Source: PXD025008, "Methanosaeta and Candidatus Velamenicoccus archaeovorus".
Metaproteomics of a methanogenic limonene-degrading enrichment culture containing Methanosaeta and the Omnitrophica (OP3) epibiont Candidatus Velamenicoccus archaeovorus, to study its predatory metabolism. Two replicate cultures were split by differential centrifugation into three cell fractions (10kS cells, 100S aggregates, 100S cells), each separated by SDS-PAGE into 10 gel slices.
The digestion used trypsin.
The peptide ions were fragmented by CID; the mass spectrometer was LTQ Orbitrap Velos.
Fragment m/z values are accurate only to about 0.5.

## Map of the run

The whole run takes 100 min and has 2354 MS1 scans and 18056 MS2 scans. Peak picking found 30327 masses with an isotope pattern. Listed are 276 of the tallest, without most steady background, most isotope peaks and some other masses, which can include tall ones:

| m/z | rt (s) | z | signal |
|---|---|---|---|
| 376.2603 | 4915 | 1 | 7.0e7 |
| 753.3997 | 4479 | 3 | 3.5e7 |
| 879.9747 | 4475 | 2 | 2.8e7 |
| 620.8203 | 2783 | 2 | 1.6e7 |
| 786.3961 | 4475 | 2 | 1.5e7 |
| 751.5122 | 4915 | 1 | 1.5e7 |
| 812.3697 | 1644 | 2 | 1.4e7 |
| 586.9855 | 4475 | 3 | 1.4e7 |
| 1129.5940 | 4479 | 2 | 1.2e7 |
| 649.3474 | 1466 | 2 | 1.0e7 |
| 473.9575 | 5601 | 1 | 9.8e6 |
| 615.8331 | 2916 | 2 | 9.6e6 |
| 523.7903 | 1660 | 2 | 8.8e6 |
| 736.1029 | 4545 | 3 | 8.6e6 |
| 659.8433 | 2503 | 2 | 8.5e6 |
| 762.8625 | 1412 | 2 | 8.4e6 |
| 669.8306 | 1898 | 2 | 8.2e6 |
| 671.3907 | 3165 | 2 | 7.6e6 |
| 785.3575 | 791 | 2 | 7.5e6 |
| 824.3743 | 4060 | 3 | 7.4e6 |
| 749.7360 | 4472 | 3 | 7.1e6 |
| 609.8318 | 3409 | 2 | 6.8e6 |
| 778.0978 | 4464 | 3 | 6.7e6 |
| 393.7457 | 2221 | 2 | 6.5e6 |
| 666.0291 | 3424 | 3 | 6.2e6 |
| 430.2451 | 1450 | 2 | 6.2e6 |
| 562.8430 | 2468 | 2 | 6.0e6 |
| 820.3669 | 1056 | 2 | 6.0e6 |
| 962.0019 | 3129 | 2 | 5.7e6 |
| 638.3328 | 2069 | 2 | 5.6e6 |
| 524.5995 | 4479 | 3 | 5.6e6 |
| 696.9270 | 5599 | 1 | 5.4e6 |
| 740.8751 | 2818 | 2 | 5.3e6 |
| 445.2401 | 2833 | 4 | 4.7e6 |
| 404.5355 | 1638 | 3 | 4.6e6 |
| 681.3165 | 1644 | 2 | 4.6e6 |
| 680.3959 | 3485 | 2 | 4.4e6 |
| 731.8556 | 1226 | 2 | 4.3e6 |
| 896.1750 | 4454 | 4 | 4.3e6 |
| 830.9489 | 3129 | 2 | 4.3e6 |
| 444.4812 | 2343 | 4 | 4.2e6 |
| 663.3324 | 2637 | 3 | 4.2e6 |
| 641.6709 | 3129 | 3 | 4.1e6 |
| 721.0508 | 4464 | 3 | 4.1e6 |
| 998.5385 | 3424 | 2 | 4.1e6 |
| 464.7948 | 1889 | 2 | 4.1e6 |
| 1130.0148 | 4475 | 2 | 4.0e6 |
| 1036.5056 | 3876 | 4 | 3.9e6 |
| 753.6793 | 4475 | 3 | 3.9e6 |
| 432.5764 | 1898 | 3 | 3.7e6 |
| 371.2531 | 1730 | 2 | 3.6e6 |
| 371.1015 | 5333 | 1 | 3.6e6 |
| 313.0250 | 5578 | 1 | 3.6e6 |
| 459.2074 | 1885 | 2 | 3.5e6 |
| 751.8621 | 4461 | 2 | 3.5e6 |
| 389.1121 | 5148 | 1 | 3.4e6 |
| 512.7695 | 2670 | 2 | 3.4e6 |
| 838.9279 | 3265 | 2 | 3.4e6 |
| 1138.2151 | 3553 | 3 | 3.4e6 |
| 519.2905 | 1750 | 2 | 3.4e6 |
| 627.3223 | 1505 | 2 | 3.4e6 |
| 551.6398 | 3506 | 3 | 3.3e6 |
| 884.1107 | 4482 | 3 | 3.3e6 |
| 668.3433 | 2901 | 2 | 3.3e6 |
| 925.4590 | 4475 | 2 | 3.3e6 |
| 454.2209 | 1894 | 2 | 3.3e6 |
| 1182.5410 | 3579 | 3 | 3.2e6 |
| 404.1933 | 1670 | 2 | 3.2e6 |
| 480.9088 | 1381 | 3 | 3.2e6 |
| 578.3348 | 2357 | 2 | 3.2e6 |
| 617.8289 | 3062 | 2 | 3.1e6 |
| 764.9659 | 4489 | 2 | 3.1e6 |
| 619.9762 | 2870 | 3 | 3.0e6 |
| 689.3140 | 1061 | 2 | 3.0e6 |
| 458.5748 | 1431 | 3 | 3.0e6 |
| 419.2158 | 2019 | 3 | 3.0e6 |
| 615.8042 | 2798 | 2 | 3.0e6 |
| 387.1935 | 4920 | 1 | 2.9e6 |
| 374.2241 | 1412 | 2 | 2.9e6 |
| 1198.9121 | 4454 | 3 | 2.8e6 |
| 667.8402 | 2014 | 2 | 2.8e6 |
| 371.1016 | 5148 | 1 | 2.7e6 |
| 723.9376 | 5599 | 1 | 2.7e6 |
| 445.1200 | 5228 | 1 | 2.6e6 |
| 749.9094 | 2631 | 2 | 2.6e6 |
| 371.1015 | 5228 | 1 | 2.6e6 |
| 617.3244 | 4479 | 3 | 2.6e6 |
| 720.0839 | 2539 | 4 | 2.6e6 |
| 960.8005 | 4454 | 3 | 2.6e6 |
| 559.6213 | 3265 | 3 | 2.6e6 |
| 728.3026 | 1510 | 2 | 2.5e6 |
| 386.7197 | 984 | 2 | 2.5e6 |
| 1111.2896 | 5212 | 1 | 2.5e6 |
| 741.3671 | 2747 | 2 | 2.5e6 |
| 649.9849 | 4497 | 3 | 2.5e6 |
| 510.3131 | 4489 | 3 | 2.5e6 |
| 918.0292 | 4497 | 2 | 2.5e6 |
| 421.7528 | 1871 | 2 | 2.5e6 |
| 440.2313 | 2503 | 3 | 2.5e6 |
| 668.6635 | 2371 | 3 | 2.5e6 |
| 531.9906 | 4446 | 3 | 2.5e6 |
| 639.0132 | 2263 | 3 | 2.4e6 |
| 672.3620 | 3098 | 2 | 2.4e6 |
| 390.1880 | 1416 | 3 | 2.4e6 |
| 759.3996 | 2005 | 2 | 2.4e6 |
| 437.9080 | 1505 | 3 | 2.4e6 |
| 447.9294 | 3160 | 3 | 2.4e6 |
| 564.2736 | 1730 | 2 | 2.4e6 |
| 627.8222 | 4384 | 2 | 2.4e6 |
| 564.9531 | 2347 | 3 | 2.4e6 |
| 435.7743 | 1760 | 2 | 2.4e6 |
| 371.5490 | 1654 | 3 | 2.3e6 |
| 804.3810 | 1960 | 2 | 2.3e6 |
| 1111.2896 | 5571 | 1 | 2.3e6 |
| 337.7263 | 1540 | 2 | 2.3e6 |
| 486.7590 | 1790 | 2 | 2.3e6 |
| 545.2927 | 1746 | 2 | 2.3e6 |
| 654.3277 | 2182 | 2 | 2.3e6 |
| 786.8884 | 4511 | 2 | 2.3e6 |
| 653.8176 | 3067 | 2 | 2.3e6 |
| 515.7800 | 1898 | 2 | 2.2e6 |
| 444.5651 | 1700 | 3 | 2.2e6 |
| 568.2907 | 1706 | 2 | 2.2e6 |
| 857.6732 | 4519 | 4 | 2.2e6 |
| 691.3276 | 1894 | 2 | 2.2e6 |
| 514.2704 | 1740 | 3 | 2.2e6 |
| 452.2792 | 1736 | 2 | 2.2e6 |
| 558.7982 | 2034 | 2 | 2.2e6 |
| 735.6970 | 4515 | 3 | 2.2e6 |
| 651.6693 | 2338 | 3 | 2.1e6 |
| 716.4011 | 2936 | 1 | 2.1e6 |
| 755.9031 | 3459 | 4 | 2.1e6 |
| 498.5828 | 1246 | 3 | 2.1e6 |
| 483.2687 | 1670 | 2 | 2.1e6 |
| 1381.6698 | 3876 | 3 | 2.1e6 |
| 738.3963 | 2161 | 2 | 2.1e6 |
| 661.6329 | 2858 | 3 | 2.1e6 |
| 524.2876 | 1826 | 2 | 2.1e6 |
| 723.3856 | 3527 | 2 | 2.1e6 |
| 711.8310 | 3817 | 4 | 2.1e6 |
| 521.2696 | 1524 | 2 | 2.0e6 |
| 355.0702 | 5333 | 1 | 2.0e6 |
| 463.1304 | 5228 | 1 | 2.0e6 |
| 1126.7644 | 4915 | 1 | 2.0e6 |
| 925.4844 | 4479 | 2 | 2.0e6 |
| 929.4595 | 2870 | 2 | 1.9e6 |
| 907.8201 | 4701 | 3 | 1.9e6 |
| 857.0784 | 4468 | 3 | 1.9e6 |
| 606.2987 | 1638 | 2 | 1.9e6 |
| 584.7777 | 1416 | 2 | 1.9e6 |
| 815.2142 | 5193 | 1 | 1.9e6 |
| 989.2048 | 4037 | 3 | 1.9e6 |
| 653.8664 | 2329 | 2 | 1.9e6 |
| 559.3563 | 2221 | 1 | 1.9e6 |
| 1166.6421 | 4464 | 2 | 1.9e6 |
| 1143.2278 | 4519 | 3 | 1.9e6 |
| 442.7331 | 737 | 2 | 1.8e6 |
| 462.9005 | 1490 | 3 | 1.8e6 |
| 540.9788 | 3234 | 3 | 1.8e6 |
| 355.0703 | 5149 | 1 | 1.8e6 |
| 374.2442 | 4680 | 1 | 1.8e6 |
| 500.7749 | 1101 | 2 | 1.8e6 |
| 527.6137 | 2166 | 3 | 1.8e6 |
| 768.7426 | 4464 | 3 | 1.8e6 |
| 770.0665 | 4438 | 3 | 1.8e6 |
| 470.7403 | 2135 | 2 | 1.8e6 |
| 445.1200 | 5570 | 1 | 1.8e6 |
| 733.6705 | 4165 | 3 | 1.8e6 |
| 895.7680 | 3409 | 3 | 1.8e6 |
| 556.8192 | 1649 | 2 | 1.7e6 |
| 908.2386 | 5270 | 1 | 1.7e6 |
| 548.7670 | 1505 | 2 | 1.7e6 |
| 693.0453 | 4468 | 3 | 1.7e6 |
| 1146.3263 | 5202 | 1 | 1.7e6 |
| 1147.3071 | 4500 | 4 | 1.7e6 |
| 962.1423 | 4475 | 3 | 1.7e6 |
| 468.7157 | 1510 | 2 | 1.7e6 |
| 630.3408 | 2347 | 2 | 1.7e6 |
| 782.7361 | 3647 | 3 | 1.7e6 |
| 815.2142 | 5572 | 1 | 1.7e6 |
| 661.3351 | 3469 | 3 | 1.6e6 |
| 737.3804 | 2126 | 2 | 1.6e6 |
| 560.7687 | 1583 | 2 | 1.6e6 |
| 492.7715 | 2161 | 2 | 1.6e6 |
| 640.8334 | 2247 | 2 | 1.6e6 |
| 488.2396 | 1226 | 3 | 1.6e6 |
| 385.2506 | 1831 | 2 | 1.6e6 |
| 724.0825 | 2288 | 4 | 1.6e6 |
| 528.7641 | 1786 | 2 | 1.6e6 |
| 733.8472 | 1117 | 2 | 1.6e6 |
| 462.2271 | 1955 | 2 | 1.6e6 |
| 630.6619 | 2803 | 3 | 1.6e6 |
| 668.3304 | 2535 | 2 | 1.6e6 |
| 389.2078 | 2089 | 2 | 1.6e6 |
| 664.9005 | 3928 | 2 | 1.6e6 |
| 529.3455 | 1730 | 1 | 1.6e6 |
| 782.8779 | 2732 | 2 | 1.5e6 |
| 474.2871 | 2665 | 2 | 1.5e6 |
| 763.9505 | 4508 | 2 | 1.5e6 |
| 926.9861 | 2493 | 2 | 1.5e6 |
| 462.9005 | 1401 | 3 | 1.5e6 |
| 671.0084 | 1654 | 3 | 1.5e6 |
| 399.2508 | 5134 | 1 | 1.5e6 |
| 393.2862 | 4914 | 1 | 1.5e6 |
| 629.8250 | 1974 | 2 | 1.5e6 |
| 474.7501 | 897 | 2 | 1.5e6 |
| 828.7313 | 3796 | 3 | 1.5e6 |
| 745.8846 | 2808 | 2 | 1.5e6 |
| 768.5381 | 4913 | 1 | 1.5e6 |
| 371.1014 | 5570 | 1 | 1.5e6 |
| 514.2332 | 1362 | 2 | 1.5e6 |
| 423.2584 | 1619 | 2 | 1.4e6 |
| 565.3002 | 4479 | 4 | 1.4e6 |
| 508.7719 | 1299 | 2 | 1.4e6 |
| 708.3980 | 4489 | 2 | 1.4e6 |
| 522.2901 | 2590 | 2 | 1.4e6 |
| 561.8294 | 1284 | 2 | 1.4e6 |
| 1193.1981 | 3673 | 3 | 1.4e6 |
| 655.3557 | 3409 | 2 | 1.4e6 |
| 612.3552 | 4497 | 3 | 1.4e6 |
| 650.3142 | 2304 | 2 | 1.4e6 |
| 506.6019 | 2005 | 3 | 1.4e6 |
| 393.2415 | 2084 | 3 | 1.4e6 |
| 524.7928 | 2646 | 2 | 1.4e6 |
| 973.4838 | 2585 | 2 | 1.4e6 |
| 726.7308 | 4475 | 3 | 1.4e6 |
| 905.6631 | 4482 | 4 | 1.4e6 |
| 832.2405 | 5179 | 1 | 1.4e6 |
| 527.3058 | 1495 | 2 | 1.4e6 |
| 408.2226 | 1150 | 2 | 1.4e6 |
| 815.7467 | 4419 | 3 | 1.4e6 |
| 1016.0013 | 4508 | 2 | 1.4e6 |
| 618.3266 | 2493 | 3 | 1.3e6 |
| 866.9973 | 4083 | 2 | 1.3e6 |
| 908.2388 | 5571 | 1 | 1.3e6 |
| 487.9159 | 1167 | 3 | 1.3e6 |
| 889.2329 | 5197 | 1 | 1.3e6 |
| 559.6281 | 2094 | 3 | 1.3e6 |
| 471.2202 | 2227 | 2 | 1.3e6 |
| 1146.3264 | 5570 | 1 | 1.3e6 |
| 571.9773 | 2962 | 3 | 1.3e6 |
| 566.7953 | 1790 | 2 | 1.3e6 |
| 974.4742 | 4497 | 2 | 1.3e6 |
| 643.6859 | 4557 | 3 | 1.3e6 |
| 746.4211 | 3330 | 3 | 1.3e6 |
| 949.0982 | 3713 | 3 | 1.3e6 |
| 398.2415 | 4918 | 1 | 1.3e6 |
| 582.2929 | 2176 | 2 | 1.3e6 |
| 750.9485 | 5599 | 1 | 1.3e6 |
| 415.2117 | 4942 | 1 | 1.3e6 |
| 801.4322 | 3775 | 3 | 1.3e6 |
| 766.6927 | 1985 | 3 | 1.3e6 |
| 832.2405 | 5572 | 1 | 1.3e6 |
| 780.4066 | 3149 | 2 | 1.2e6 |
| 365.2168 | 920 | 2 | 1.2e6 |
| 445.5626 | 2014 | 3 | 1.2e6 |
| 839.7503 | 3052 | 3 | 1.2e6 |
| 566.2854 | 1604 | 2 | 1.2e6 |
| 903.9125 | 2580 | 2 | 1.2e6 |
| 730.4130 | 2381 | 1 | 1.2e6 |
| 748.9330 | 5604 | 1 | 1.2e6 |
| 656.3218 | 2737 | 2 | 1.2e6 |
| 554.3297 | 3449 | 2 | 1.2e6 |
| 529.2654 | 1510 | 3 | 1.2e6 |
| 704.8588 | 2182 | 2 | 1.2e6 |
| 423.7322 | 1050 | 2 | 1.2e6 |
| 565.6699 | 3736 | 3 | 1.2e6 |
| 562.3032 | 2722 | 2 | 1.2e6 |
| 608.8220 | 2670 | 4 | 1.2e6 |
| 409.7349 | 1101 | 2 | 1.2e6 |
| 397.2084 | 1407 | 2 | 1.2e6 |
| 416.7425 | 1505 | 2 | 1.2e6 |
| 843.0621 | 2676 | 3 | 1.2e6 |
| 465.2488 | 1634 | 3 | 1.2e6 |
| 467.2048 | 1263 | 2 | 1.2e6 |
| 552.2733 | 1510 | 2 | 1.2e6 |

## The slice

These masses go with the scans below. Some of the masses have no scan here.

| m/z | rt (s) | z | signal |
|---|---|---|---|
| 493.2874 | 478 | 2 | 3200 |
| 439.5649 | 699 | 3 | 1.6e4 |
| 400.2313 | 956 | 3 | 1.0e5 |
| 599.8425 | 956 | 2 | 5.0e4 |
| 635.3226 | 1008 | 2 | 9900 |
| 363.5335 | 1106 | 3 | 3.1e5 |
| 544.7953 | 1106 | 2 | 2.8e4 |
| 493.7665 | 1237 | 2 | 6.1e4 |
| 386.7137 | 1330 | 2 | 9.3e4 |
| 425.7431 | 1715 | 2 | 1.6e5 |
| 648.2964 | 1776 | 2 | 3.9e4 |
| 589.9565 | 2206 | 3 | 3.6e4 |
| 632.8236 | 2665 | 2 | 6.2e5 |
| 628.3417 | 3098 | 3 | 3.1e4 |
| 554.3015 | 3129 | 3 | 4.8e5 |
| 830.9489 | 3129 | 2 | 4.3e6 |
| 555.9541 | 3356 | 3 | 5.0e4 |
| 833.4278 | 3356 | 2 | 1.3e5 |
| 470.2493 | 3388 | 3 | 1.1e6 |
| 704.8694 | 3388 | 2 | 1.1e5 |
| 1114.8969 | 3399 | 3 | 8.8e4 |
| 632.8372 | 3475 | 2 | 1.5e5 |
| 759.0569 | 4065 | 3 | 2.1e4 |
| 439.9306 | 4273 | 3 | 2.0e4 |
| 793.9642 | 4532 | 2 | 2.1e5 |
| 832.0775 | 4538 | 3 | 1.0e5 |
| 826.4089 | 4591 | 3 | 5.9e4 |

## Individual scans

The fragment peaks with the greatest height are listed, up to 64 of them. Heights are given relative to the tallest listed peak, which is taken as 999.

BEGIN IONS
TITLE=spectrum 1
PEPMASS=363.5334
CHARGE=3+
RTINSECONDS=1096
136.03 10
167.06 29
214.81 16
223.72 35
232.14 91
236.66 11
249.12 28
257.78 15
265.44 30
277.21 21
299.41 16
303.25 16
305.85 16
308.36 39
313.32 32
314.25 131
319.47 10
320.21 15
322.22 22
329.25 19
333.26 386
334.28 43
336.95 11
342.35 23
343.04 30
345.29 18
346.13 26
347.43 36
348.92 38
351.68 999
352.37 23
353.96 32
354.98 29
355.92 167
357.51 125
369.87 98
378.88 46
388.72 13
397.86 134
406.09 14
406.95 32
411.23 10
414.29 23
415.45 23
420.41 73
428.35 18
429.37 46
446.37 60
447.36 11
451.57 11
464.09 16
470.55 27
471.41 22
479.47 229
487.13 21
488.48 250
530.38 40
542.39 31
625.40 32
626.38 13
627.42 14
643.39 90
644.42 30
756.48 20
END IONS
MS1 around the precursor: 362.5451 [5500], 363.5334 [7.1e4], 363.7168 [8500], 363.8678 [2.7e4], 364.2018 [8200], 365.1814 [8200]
Assigned peaks: 232.14 [y2], 333.26 [y3], 446.37 [y4], 406.95 [y8²⁺], 488.48 [y9²⁺], 277.21 [b2], 414.29 [b3], 542.39 [b5], 643.39 [b6], 322.22 [b6²⁺], 756.48 [b7], 378.88 [b7²⁺], 397.86 [y8-H2O²⁺], 479.47 [y9-H2O²⁺], 625.40 [b6-H2O], 369.87 [b7-H2O²⁺], 357.51 [p-H2O³⁺], 447.36 [y4 M+1], 626.38 [b6-H2O M+1], 644.42 [b6 M+1]
Best candidate: IYHAGTLTGR
Certainty: confident

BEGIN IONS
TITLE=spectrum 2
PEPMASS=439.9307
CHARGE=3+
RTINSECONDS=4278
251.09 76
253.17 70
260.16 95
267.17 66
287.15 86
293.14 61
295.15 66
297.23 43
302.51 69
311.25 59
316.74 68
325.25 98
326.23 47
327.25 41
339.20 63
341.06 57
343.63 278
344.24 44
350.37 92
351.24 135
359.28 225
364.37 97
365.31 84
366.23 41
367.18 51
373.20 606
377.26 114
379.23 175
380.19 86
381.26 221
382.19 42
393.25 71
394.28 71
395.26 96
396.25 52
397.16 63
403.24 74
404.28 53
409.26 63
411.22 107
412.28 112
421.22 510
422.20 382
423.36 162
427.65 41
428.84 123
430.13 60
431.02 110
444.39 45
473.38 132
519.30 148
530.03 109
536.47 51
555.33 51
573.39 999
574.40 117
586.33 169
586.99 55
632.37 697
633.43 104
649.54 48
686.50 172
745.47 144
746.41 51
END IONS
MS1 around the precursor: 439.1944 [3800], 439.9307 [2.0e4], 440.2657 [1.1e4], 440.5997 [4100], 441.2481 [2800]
Assigned peaks: 444.39 [y4], 573.39 [y5], 287.15 [y5²⁺], 686.50 [y6], 519.30 [b4], 632.37 [b5], 316.74 [b5²⁺], 745.47 [b6], 473.38 [b8²⁺], 530.03 [b9²⁺], 364.37 [b6-H2O²⁺], 428.84 [b7-H2O²⁺], 260.16 [y2 or b4²⁺], 373.20 [y3 or b6²⁺], 586.33 [b10²⁺ or y10-H2O²⁺], 574.40 [y5 M+1], 633.43 [b5 M+1], 746.41 [b6 M+1]
Best candidate: KQFDLLEAILK
Certainty: confident

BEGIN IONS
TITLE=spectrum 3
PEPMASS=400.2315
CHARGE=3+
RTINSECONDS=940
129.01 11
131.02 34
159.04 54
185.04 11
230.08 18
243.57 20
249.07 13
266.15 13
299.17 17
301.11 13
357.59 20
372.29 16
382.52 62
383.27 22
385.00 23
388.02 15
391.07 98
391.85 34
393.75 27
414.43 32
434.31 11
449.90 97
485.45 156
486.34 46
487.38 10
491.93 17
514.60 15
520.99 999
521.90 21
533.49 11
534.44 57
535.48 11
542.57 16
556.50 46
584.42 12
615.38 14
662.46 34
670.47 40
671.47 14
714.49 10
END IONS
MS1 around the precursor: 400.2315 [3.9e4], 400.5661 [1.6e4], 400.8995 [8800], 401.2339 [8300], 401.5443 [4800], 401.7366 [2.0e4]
Assigned peaks: 414.43 [y8²⁺], 449.90 [y9²⁺], 520.99 [y11²⁺], 556.50 [y12²⁺], 159.04 [b2], 131.02 [a2], 485.45 [y10²⁺ or b6]
Best candidate: SAAAAIVEPGKGK
Certainty: confident

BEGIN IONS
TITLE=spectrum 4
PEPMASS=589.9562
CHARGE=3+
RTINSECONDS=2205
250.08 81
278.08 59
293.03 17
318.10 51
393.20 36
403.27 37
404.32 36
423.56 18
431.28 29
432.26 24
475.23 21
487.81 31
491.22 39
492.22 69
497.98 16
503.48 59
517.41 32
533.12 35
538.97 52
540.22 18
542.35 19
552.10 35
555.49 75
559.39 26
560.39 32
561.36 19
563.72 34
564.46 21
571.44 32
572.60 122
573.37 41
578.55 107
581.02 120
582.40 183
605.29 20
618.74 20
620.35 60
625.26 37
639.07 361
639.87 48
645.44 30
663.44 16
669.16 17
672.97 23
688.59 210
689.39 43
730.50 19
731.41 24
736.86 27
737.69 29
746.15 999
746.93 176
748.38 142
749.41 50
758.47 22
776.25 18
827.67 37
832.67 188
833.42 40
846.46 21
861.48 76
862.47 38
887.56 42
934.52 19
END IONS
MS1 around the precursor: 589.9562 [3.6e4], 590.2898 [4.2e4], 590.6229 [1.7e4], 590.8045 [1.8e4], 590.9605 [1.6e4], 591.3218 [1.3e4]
Assigned peaks: 503.48 [y9²⁺], 538.97 [y10²⁺], 582.40 [y11²⁺], 639.07 [y12²⁺], 688.59 [y13²⁺], 746.15 [y14²⁺], 278.08 [b2], 393.20 [b3], 492.22 [b4], 605.29 [b5], 581.02 [b11²⁺], 475.23 [b4-NH3], 250.08 [a2]
Best candidate: NYDVISAPNGEEGFKK
Certainty: confident

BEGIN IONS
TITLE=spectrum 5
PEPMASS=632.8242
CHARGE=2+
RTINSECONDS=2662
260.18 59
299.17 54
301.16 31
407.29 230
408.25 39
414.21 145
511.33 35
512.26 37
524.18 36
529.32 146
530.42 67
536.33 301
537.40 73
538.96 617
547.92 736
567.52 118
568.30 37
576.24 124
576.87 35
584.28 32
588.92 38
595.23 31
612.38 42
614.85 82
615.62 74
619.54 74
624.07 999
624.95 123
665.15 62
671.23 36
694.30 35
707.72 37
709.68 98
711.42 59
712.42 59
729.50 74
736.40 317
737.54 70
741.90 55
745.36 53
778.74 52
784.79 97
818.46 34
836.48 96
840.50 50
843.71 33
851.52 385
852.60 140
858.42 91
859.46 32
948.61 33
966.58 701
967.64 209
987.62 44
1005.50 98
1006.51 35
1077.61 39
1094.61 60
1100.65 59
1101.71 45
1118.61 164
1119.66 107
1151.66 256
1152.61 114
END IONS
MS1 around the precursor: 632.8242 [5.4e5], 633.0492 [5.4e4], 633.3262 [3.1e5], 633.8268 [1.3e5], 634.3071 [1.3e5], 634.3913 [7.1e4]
Assigned peaks: 260.18 [y2], 407.29 [y3], 536.33 [y4], 736.40 [y6], 851.52 [y7], 966.58 [y8], 1094.61 [y9], 547.92 [y9²⁺], 1151.66 [y10], 576.24 [y10²⁺], 299.17 [b3], 414.21 [b4], 529.32 [b5], 729.50 [b7], 858.42 [b8], 1005.50 [b9], 1118.61 [b10], 1077.61 [y9-NH3], 538.96 [y9-H2O²⁺], 567.52 [y10-H2O²⁺], 511.33 [b5-H2O], 512.26 [b5-NH3], 612.38 [b6-H2O], 711.42 [b7-H2O], 712.42 [b7-NH3], 840.50 [b8-H2O], 987.62 [b9-H2O], 1100.65 [b10-H2O], 624.07 [p-H2O²⁺], 408.25 [y3 M+1], 530.42 [b5 M+1], 537.40 [y4 M+1], 737.54 [y6 M+1], 852.60 [y7 M+1], 859.46 [b8 M+1], 967.64 [y8 M+1], 1006.51 [b9 M+1], 1101.71 [b10-H2O M+1], 1119.66 [b10 M+1], 1152.61 [y10 M+1]
Best candidate: LGQDDTVEFIK
Certainty: confident

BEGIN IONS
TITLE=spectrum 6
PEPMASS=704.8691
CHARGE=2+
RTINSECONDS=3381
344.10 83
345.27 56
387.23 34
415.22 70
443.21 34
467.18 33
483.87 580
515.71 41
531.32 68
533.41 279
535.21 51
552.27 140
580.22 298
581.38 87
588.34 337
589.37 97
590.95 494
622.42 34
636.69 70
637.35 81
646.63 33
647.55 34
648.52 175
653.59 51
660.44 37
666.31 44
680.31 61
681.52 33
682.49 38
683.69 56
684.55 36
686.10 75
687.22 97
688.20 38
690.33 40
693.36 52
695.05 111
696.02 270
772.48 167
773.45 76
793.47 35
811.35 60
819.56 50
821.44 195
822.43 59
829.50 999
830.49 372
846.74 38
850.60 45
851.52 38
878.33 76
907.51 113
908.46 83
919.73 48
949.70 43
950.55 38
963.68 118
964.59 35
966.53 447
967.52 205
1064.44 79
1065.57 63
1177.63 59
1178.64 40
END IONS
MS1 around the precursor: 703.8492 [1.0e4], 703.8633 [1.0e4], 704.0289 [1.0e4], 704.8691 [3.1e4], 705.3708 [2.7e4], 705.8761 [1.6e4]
Assigned peaks: 345.27 [y3], 531.32 [y4], 588.34 [y5], 772.48 [y7], 829.50 [y8], 966.53 [y9], 483.87 [y9²⁺], 533.41 [y10²⁺], 590.95 [y11²⁺], 648.52 [y12²⁺], 344.10 [b3], 443.21 [b4], 580.22 [b5], 637.35 [b6], 821.44 [b8], 1064.44 [b10], 1177.63 [b11], 690.33 [b7-H2O], 552.27 [a5], 680.31 [a7], 793.47 [a8], 696.02 [p-H2O²⁺], 581.38 [b5 M+1], 589.37 [y5 M+1], 773.45 [y7 M+1], 822.43 [b8 M+1], 830.49 [y8 M+1], 967.52 [y9 M+1], 1178.64 [b11 M+1]
Best candidate: IDDVHGALGWLGR
Certainty: confident

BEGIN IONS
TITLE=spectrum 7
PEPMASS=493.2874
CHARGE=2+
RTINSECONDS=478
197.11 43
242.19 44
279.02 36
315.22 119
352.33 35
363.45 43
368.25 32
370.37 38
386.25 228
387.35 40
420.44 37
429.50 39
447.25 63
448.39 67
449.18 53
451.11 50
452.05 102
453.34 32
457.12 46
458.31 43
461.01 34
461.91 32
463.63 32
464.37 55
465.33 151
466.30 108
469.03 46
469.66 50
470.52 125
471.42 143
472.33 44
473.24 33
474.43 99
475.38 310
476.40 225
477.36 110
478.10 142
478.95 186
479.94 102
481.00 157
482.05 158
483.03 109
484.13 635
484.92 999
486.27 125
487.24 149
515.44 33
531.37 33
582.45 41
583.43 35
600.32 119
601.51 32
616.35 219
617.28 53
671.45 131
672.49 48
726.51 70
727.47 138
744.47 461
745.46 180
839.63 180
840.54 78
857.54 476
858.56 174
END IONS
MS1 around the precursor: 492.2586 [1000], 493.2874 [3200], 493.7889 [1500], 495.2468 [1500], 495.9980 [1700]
Assigned peaks: 315.22 [y3], 386.25 [y4], 515.44 [y5], 616.35 [y6], 744.47 [y7], 857.54 [y8], 242.19 [b2], 370.37 [b3], 471.42 [b4], 600.32 [b5], 671.45 [b6], 368.25 [y4-H2O], 726.51 [y7-H2O], 727.47 [y7-NH3], 352.33 [b3-H2O], 453.34 [b4-H2O], 582.45 [b5-H2O], 484.13 [p-H2O²⁺], 387.35 [y4 M+1], 472.33 [b4 M+1], 601.51 [b5 M+1], 617.28 [y6 M+1], 672.49 [b6 M+1], 745.46 [y7 M+1], 858.56 [y8 M+1]
Best candidate: KIQTEAPAK
Certainty: confident

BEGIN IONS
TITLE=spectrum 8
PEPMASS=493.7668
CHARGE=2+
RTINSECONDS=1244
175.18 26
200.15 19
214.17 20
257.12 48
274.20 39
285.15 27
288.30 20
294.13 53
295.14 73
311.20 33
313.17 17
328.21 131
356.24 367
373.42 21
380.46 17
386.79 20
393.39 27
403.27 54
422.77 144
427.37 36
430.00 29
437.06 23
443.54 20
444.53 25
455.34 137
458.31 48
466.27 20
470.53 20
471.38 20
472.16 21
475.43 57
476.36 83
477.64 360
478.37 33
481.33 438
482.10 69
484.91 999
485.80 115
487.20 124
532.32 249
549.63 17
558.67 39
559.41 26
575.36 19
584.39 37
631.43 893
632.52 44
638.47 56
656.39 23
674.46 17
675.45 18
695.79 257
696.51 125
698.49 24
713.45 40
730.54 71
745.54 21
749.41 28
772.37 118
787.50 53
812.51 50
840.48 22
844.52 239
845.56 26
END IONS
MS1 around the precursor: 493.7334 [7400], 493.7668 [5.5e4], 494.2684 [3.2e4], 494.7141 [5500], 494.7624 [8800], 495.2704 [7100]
Assigned peaks: 175.18 [y1], 274.20 [y2], 403.27 [y3], 532.32 [y4], 631.43 [y5], 730.54 [y6], 787.50 [y7], 844.52 [y8], 422.77 [y8²⁺], 458.31 [y9²⁺], 200.15 [b3], 257.12 [b4], 356.24 [b5], 455.34 [b6], 584.39 [b7], 812.51 [b9], 328.21 [a5], 427.37 [a6], 484.91 [p-H2O²⁺], 632.52 [y5 M+1], 845.56 [y8 M+1]
Best candidate: AAGGVVEEVR
Certainty: confident

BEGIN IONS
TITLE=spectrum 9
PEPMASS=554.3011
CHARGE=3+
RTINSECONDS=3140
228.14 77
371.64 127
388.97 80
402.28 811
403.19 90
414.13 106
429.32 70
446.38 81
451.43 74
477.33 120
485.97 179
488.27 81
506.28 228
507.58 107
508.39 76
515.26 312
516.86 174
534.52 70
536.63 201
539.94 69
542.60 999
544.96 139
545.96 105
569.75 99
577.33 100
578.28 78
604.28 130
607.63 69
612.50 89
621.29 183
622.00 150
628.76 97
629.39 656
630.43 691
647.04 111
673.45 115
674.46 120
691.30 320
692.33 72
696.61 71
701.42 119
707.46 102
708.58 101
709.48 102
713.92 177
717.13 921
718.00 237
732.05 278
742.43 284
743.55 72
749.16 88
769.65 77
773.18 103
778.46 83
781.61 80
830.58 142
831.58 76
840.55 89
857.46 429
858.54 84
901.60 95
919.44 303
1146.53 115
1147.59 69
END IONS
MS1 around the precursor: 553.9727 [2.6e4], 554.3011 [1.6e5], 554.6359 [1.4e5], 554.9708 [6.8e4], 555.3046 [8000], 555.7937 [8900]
Assigned peaks: 402.28 [y4], 515.26 [y5], 629.39 [y6], 742.43 [y7], 857.46 [y8], 429.32 [y8²⁺], 485.97 [y9²⁺], 542.60 [y10²⁺], 713.92 [y14²⁺], 506.28 [b5], 577.33 [b6], 691.30 [b7], 919.44 [b9], 516.86 [b10²⁺], 1146.53 [b11], 630.43 [b12²⁺], 488.27 [b5-H2O], 451.43 [b9-H2O²⁺], 621.29 [b12-H2O²⁺], 403.19 [y4 M+1], 692.33 [b7 M+1], 743.55 [y7 M+1], 858.54 [y8 M+1], 1147.59 [b11 M+1]
Best candidate: YATAVANLDLNLPSAK
Certainty: confident

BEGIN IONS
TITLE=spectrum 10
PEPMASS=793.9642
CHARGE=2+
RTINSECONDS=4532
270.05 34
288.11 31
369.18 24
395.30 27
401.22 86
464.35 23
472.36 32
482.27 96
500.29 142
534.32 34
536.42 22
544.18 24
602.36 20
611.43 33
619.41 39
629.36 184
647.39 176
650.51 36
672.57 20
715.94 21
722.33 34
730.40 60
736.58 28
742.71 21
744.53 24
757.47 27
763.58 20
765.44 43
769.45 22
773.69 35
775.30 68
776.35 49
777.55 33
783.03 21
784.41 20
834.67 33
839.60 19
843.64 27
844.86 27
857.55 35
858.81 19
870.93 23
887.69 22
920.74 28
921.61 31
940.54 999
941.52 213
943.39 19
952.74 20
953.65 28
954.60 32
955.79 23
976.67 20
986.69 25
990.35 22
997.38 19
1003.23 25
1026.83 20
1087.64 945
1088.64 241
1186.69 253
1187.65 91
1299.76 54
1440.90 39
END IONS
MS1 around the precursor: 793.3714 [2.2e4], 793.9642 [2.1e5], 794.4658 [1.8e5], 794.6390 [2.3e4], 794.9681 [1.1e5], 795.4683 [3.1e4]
Assigned peaks: 730.40 [y6], 843.64 [y7], 940.54 [y8], 1087.64 [y9], 1186.69 [y10], 650.51 [y11²⁺], 288.11 [b3], 401.22 [b4], 500.29 [b5], 647.39 [b6], 744.53 [b7], 857.55 [b8], 954.60 [b9], 1440.90 [b13], 270.05 [b3-H2O], 482.27 [b5-H2O], 629.36 [b6-H2O], 472.36 [a5], 619.41 [a6], 941.52 [y8 M+1], 955.79 [b9 M+1], 1088.64 [y9 M+1], 1187.65 [y10 M+1]
Best candidate: SSIIVFPLPLEMLK
Certainty: confident

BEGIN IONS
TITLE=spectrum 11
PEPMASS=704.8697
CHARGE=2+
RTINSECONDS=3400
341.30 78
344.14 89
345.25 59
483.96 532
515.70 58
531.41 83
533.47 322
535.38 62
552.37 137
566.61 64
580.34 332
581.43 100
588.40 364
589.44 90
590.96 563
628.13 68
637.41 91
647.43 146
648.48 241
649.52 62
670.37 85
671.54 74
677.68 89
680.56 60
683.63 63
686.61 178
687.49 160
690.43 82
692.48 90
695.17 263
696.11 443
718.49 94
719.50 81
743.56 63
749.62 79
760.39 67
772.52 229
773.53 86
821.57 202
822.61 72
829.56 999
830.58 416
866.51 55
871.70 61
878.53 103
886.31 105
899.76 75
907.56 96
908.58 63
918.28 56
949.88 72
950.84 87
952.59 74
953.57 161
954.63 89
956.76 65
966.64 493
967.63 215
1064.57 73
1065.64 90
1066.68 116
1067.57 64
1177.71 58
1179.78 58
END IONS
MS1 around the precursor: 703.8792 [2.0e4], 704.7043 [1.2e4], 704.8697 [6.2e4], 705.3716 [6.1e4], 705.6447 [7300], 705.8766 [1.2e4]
Same precursor as scan 6 and at about the same time. Recurring here: scan 6's y5, y7, y8, y9, y9²⁺, y10²⁺, y11²⁺ and y12²⁺.
Assigned peaks: 531.41 [y4], 588.40 [y5], 772.52 [y7], 829.56 [y8], 966.64 [y9], 483.96 [y9²⁺], 1065.64 [y10], 533.47 [y10²⁺], 590.96 [y11²⁺], 648.48 [y12²⁺], 344.14 [b3], 580.34 [b5], 637.41 [b6], 821.57 [b8], 878.53 [b9], 1064.57 [b10], 1177.71 [b11], 690.43 [b7-H2O], 552.37 [a5], 696.11 [p-H2O²⁺], 581.43 [b5 M+1], 589.44 [y5 M+1], 773.53 [y7 M+1], 822.61 [b8 M+1], 830.58 [y8 M+1], 967.63 [y9 M+1]
Best candidate: IDDVHGALGWLGR
Certainty: confident

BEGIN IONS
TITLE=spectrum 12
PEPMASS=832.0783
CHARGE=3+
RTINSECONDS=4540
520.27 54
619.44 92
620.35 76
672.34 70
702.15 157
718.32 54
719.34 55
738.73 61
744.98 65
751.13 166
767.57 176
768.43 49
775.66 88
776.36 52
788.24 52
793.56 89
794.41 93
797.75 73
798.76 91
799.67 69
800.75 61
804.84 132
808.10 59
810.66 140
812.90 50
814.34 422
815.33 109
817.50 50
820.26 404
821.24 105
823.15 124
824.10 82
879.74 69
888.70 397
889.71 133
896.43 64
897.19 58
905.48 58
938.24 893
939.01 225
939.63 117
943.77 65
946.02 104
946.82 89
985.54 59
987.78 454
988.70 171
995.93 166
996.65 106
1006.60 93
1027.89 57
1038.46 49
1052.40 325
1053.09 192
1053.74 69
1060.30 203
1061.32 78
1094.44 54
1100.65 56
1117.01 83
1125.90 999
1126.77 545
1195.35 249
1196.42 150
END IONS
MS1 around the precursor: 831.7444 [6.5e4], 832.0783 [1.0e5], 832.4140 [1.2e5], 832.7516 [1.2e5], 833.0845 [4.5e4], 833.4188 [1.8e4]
Assigned peaks: 702.15 [y13²⁺], 767.57 [y14²⁺], 888.70 [y16²⁺], 938.24 [y17²⁺], 987.78 [y18²⁺], 1125.90 [y20²⁺], 520.27 [b4], 718.32 [b6], 1006.60 [y9-H2O], 1052.40 [y19²⁺ or b19²⁺]
Best candidate: NEM[Oxidation]EVVEIMASYGIHNVVAMLK as its M+1 isotope
Certainty: leaning

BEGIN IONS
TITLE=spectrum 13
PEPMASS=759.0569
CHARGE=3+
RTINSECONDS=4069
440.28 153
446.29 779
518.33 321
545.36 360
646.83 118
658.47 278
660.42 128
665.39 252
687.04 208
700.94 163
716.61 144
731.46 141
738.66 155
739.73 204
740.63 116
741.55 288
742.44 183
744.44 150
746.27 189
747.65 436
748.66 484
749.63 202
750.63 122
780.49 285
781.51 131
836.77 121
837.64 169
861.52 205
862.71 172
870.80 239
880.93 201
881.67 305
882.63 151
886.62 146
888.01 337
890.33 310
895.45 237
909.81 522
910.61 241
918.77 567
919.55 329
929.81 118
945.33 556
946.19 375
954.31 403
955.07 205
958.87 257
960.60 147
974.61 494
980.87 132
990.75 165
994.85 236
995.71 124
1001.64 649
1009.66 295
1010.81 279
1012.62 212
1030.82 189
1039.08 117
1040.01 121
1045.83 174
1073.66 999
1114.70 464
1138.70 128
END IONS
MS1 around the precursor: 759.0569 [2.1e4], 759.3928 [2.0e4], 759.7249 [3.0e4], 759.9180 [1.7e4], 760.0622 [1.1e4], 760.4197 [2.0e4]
Assigned peaks: 518.33 [y4], 665.39 [y5], 895.45 [y7], 1138.70 [y9], 748.66 [y12²⁺], 890.33 [y15²⁺], 918.77 [y16²⁺], 954.31 [y17²⁺], 1039.08 [y19²⁺], 440.28 [b5], 780.49 [b9], 990.75 [b11], 781.51 [b9 M+1]
Best candidate: VVAVAGPGEPLFNEETFETLR
Certainty: confident

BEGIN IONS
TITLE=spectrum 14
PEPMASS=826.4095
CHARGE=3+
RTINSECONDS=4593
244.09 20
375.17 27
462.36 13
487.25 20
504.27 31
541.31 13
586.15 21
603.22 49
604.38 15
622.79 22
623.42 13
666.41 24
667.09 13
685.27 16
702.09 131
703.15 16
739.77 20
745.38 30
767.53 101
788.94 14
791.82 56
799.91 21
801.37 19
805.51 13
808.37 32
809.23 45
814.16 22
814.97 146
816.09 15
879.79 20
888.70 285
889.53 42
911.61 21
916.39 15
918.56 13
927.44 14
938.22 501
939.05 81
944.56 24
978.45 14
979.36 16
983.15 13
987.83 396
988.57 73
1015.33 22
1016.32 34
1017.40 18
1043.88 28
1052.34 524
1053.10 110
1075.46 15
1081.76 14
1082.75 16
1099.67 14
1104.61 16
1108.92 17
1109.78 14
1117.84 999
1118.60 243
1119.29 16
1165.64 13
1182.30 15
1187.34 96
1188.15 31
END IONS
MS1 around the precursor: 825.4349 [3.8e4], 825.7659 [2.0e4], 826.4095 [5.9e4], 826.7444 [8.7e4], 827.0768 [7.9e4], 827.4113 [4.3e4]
Assigned peaks: 911.61 [y8], 622.79 [y11²⁺], 666.41 [y12²⁺], 767.53 [y14²⁺], 888.70 [y16²⁺], 938.22 [y17²⁺], 987.83 [y18²⁺], 1052.34 [y19²⁺], 1117.84 [y20²⁺], 375.17 [b3], 504.27 [b4], 603.22 [b5], 944.56 [b8], 814.97 [y15-H2O²⁺], 487.25 [b4-NH3], 586.15 [b5-NH3], 702.09 [y13²⁺ or y19³⁺], 604.38 [b5 M+1]
Best candidate: NEMEVVEIMASYGIHNVVAMLK
Certainty: confident

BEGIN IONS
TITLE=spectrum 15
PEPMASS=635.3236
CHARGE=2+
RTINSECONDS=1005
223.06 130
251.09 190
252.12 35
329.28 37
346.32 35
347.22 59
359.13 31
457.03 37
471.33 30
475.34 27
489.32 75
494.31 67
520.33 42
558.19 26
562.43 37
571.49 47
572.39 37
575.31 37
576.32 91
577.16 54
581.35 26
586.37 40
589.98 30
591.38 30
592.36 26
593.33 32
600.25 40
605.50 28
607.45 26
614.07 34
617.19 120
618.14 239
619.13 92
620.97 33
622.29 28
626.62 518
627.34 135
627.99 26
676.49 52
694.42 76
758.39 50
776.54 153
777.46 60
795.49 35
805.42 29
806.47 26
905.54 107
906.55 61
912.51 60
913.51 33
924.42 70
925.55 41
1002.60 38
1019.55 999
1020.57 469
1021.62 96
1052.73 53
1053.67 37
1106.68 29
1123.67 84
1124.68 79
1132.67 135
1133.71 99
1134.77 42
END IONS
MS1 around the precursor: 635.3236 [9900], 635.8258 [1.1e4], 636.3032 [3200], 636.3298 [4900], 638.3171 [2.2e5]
Assigned peaks: 346.32 [y3], 475.34 [y4], 576.32 [y5], 776.54 [y7], 905.54 [y8], 1019.55 [y9], 1132.67 [y10], 251.09 [b2], 494.31 [b4], 581.35 [b5], 694.42 [b6], 795.49 [b7], 924.42 [b8], 1123.67 [b10], 329.28 [y3-NH3], 758.39 [y7-H2O], 1002.60 [y9-NH3], 347.22 [b3-H2O], 676.49 [b6-H2O], 626.62 [p-H2O²⁺], 925.55 [b8 M+1], 1020.57 [y9 M+1], 1133.71 [y10 M+1]
Best candidate: HINESITEQAK
Certainty: confident

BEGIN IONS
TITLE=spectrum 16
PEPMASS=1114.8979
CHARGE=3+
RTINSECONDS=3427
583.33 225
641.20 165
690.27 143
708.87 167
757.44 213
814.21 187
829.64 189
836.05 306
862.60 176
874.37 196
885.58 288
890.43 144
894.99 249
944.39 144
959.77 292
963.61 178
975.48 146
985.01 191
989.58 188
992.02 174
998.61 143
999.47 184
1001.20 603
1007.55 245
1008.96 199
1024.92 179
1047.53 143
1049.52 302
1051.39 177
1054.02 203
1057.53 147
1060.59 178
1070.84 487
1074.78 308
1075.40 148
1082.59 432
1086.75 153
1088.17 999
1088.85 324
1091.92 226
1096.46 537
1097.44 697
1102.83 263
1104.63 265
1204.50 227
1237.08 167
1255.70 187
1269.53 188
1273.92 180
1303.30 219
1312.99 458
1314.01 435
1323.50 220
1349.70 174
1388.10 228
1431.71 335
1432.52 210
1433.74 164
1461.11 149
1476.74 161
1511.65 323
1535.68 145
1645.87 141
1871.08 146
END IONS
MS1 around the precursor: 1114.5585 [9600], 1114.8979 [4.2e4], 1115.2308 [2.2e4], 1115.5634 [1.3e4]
Assigned peaks: none
Best candidate: unassigned

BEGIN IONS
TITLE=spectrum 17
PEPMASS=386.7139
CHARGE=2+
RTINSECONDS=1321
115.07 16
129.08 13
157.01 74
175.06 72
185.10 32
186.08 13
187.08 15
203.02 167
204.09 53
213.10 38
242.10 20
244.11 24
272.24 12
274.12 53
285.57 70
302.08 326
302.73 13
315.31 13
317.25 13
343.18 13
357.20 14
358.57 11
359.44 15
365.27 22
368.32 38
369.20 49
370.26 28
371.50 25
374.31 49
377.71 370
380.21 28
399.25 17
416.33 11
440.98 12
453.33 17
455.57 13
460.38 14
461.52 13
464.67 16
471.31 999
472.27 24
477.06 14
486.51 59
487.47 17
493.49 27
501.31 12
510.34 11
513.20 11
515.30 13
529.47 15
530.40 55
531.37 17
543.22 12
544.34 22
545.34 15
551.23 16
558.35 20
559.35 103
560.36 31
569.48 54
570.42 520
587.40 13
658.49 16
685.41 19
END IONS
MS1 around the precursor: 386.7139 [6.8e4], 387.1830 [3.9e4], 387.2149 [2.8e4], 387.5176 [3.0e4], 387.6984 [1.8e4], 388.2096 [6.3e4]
Assigned peaks: 374.31 [y4], 471.31 [y5], 570.42 [y6], 203.02 [b2], 302.08 [b3], 569.48 [b6], 185.10 [b2-H2O], 175.06 [a2], 274.12 [a3], 377.71 [p-H2O²⁺], 472.27 [y5 M+1]
Best candidate: SDVPGIGK
Certainty: confident

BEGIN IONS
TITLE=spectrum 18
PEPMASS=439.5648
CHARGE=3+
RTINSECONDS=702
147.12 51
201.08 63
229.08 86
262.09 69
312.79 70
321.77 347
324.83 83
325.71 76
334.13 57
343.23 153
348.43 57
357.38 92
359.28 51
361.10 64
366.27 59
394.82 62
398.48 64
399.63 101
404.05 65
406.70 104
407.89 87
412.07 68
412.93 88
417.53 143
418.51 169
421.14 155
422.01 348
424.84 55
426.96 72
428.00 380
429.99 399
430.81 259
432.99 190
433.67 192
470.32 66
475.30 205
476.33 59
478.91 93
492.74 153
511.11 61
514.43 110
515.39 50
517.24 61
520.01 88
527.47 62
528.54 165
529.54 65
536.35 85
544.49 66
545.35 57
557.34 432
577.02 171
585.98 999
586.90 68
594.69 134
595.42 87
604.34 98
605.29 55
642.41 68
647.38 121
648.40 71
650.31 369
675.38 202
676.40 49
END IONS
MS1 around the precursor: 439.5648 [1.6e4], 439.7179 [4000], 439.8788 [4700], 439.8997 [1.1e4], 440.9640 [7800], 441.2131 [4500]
Assigned peaks: 147.12 [y1], 262.09 [y2], 361.10 [y3], 475.30 [y4], 604.34 [y5], 675.38 [y6], 398.48 [b3], 527.47 [b4], 642.41 [b5], 321.77 [b5²⁺], 357.38 [b6²⁺], 422.01 [b7²⁺], 478.91 [b8²⁺], 528.54 [b9²⁺], 585.98 [b10²⁺], 343.23 [y3-H2O], 412.93 [b7-H2O²⁺], 577.02 [b10-H2O²⁺], 433.67 [p-H2O³⁺], 476.33 [y4 M+1], 676.40 [y6 M+1]
Best candidate: IRKEDAENVDK
Certainty: confident

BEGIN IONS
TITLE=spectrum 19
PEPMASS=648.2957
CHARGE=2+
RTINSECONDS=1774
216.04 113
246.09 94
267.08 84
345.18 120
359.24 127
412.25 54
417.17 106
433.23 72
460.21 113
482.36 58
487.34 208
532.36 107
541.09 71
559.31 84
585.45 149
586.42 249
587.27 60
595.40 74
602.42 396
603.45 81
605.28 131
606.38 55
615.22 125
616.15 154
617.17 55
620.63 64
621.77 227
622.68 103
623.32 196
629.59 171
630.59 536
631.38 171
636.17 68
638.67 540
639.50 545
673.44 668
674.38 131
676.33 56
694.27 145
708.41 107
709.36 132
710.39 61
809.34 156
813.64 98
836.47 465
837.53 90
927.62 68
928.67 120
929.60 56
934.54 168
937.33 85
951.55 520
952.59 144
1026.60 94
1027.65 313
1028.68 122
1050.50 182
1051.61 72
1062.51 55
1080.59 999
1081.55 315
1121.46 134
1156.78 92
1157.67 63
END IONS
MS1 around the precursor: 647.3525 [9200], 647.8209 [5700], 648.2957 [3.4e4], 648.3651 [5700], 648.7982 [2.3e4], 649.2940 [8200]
Assigned peaks: 246.09 [y2], 359.24 [y3], 487.34 [y4], 602.42 [y5], 673.44 [y6], 836.47 [y7], 951.55 [y8], 1080.59 [y9], 541.09 [y9²⁺], 216.04 [b2], 345.18 [b3], 460.21 [b4], 623.32 [b5], 694.27 [b6], 809.34 [b7], 937.33 [b8], 1050.50 [b9], 1121.46 [b10], 1062.51 [y9-H2O], 605.28 [b5-H2O], 676.33 [b6-H2O], 639.50 [p-H2O²⁺], 603.45 [y5 M+1], 674.38 [y6 M+1], 837.53 [y7 M+1], 952.59 [y8 M+1], 1051.61 [b9 M+1], 1081.55 [y9 M+1]
Best candidate: SQEDYADQIAR
Certainty: confident

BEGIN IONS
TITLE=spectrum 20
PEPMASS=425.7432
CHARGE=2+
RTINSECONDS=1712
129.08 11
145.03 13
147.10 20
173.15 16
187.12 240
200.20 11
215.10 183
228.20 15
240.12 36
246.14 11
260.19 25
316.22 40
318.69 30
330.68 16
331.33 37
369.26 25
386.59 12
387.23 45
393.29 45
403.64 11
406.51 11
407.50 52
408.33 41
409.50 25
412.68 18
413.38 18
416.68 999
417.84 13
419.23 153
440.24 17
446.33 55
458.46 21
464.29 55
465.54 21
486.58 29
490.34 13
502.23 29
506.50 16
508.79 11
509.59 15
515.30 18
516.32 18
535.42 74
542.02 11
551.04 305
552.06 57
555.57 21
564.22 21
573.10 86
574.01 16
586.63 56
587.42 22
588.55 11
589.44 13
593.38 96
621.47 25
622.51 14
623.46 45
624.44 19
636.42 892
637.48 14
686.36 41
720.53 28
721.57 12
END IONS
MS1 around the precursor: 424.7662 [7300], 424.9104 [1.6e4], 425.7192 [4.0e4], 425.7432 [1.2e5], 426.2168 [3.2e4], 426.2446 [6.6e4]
Assigned peaks: 393.29 [y3], 464.29 [y4], 535.42 [y5], 636.42 [y6], 318.69 [y6²⁺], 215.10 [b2], 316.22 [b3], 387.23 [b4], 369.26 [b4-H2O], 187.12 [a2], 416.68 [p-H2O²⁺], 637.48 [y6 M+1]
Best candidate: TITAAFAR
Certainty: confident

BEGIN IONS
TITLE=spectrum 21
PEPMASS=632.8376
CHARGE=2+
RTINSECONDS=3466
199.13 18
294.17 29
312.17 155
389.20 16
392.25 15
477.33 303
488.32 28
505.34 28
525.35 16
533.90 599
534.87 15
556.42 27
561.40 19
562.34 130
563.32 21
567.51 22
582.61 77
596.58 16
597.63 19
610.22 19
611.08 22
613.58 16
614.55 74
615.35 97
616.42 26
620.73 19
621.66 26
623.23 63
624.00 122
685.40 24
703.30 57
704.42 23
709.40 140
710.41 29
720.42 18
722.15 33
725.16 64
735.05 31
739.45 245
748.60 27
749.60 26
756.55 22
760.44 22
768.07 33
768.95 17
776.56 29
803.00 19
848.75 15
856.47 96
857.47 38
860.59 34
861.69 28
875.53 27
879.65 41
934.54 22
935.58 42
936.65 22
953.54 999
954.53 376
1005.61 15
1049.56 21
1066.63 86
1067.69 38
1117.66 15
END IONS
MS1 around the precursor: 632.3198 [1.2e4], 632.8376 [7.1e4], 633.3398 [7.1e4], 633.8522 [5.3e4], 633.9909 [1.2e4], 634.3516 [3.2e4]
Assigned peaks: 505.34 [y5], 562.34 [y6], 709.40 [y7], 856.47 [y8], 953.54 [y9], 477.33 [y9²⁺], 1066.63 [y10], 533.90 [y10²⁺], 199.13 [b2], 312.17 [b3], 556.42 [b5], 703.30 [b6], 760.44 [b7], 934.54 [b9], 488.32 [y5-NH3], 935.58 [y9-H2O], 1049.56 [y10-NH3], 294.17 [b3-H2O], 685.40 [b6-H2O], 624.00 [p-H2O²⁺], 563.32 [y6 M+1], 704.42 [b6 M+1], 710.41 [y7 M+1], 857.47 [y8 M+1], 936.65 [y9-H2O M+1], 954.53 [y9 M+1], 1067.69 [y10 M+1]
Best candidate: TPLPFFGSSVGR
Certainty: confident

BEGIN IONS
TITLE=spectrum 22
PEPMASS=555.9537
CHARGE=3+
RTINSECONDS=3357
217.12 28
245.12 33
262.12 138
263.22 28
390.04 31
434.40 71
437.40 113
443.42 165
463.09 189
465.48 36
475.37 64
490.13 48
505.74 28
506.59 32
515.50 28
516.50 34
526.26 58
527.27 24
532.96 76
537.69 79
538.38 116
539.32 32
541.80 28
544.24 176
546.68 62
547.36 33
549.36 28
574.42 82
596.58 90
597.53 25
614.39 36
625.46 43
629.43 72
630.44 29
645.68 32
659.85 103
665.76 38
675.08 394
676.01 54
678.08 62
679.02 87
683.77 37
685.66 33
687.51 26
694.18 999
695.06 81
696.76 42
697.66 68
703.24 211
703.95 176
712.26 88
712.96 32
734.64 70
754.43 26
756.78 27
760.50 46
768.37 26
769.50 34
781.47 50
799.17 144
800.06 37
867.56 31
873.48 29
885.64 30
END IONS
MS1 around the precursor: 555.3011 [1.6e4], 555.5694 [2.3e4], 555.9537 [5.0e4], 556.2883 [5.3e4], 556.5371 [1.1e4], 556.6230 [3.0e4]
Assigned peaks: 475.37 [y4], 574.42 [y5], 687.51 [y6], 885.64 [y8], 443.42 [y8²⁺], 547.36 [b5], 781.47 [b7], 596.58 [b11²⁺], 262.12 [y2 or b2], 694.18 [b13-H2O²⁺ or y13-H2O²⁺], 703.24 [y13²⁺ or b13²⁺]
Best candidate: FNPSTSFPTLVVNDK
Certainty: confident

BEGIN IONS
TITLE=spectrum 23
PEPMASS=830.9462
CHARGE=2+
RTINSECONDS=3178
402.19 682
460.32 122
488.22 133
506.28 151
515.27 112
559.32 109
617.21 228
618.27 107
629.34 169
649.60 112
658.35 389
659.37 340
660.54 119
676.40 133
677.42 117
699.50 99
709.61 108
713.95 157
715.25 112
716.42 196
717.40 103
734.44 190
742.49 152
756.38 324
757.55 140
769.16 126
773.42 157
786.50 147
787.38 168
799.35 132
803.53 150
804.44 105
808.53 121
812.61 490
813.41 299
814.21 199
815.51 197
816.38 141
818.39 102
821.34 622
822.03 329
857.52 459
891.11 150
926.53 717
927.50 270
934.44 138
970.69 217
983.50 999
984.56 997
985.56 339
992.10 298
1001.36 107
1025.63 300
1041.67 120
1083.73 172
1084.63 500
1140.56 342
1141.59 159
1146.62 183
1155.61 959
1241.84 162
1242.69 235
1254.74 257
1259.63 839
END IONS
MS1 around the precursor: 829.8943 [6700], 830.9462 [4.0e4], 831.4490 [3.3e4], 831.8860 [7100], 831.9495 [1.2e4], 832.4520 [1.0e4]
Same neutral mass as scan 9, at another charge. Shared peaks include scan 9's b5, b11, y4, y5, y6, y7, y8 and y14²⁺.
Assigned peaks: 402.19 [y4], 515.27 [y5], 629.34 [y6], 742.49 [y7], 857.52 [y8], 970.69 [y9], 1084.63 [y10], 1155.61 [y11], 1254.74 [y12], 713.95 [y14²⁺], 506.28 [b5], 1146.62 [b11], 1259.63 [b12], 488.22 [b5-H2O], 559.32 [b6-H2O], 786.50 [b8-H2O], 787.38 [b8-NH3], 1242.69 [b12-NH3], 822.03 [p-H2O²⁺]
Best candidate: YATAVANLDLNLPSAK
Certainty: confident

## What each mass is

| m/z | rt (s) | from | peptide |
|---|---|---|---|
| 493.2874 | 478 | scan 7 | KIQTEAPAK |
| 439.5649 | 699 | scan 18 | IRKEDAENVDK |
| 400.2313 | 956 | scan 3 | SAAAAIVEPGKGK |
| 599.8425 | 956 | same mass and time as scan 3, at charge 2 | SAAAAIVEPGKGK |
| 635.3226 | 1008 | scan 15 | HINESITEQAK |
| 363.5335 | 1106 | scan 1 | IYHAGTLTGR |
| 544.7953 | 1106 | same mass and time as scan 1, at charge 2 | IYHAGTLTGR |
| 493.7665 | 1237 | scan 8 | AAGGVVEEVR |
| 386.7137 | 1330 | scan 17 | SDVPGIGK |
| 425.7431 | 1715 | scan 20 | TITAAFAR |
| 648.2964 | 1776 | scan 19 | SQEDYADQIAR |
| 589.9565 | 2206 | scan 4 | NYDVISAPNGEEGFKK |
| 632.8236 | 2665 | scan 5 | LGQDDTVEFIK |
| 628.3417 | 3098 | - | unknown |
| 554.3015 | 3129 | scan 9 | YATAVANLDLNLPSAK |
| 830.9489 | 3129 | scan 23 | YATAVANLDLNLPSAK |
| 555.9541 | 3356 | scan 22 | FNPSTSFPTLVVNDK |
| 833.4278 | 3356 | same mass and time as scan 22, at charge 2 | FNPSTSFPTLVVNDK |
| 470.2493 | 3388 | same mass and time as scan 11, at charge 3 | IDDVHGALGWLGR |
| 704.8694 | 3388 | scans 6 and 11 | IDDVHGALGWLGR |
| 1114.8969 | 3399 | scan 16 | unknown |
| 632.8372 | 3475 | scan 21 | TPLPFFGSSVGR |
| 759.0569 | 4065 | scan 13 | VVAVAGPGEPLFNEETFETLR |
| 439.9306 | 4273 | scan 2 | KQFDLLEAILK |
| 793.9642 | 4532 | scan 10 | SSIIVFPLPLEMLK |
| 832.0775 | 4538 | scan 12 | NEM[Oxidation]EVVEIMASYGIHNVVAMLK as its M+1 isotope (uncertain) |
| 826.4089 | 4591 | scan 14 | NEMEVVEIMASYGIHNVVAMLK |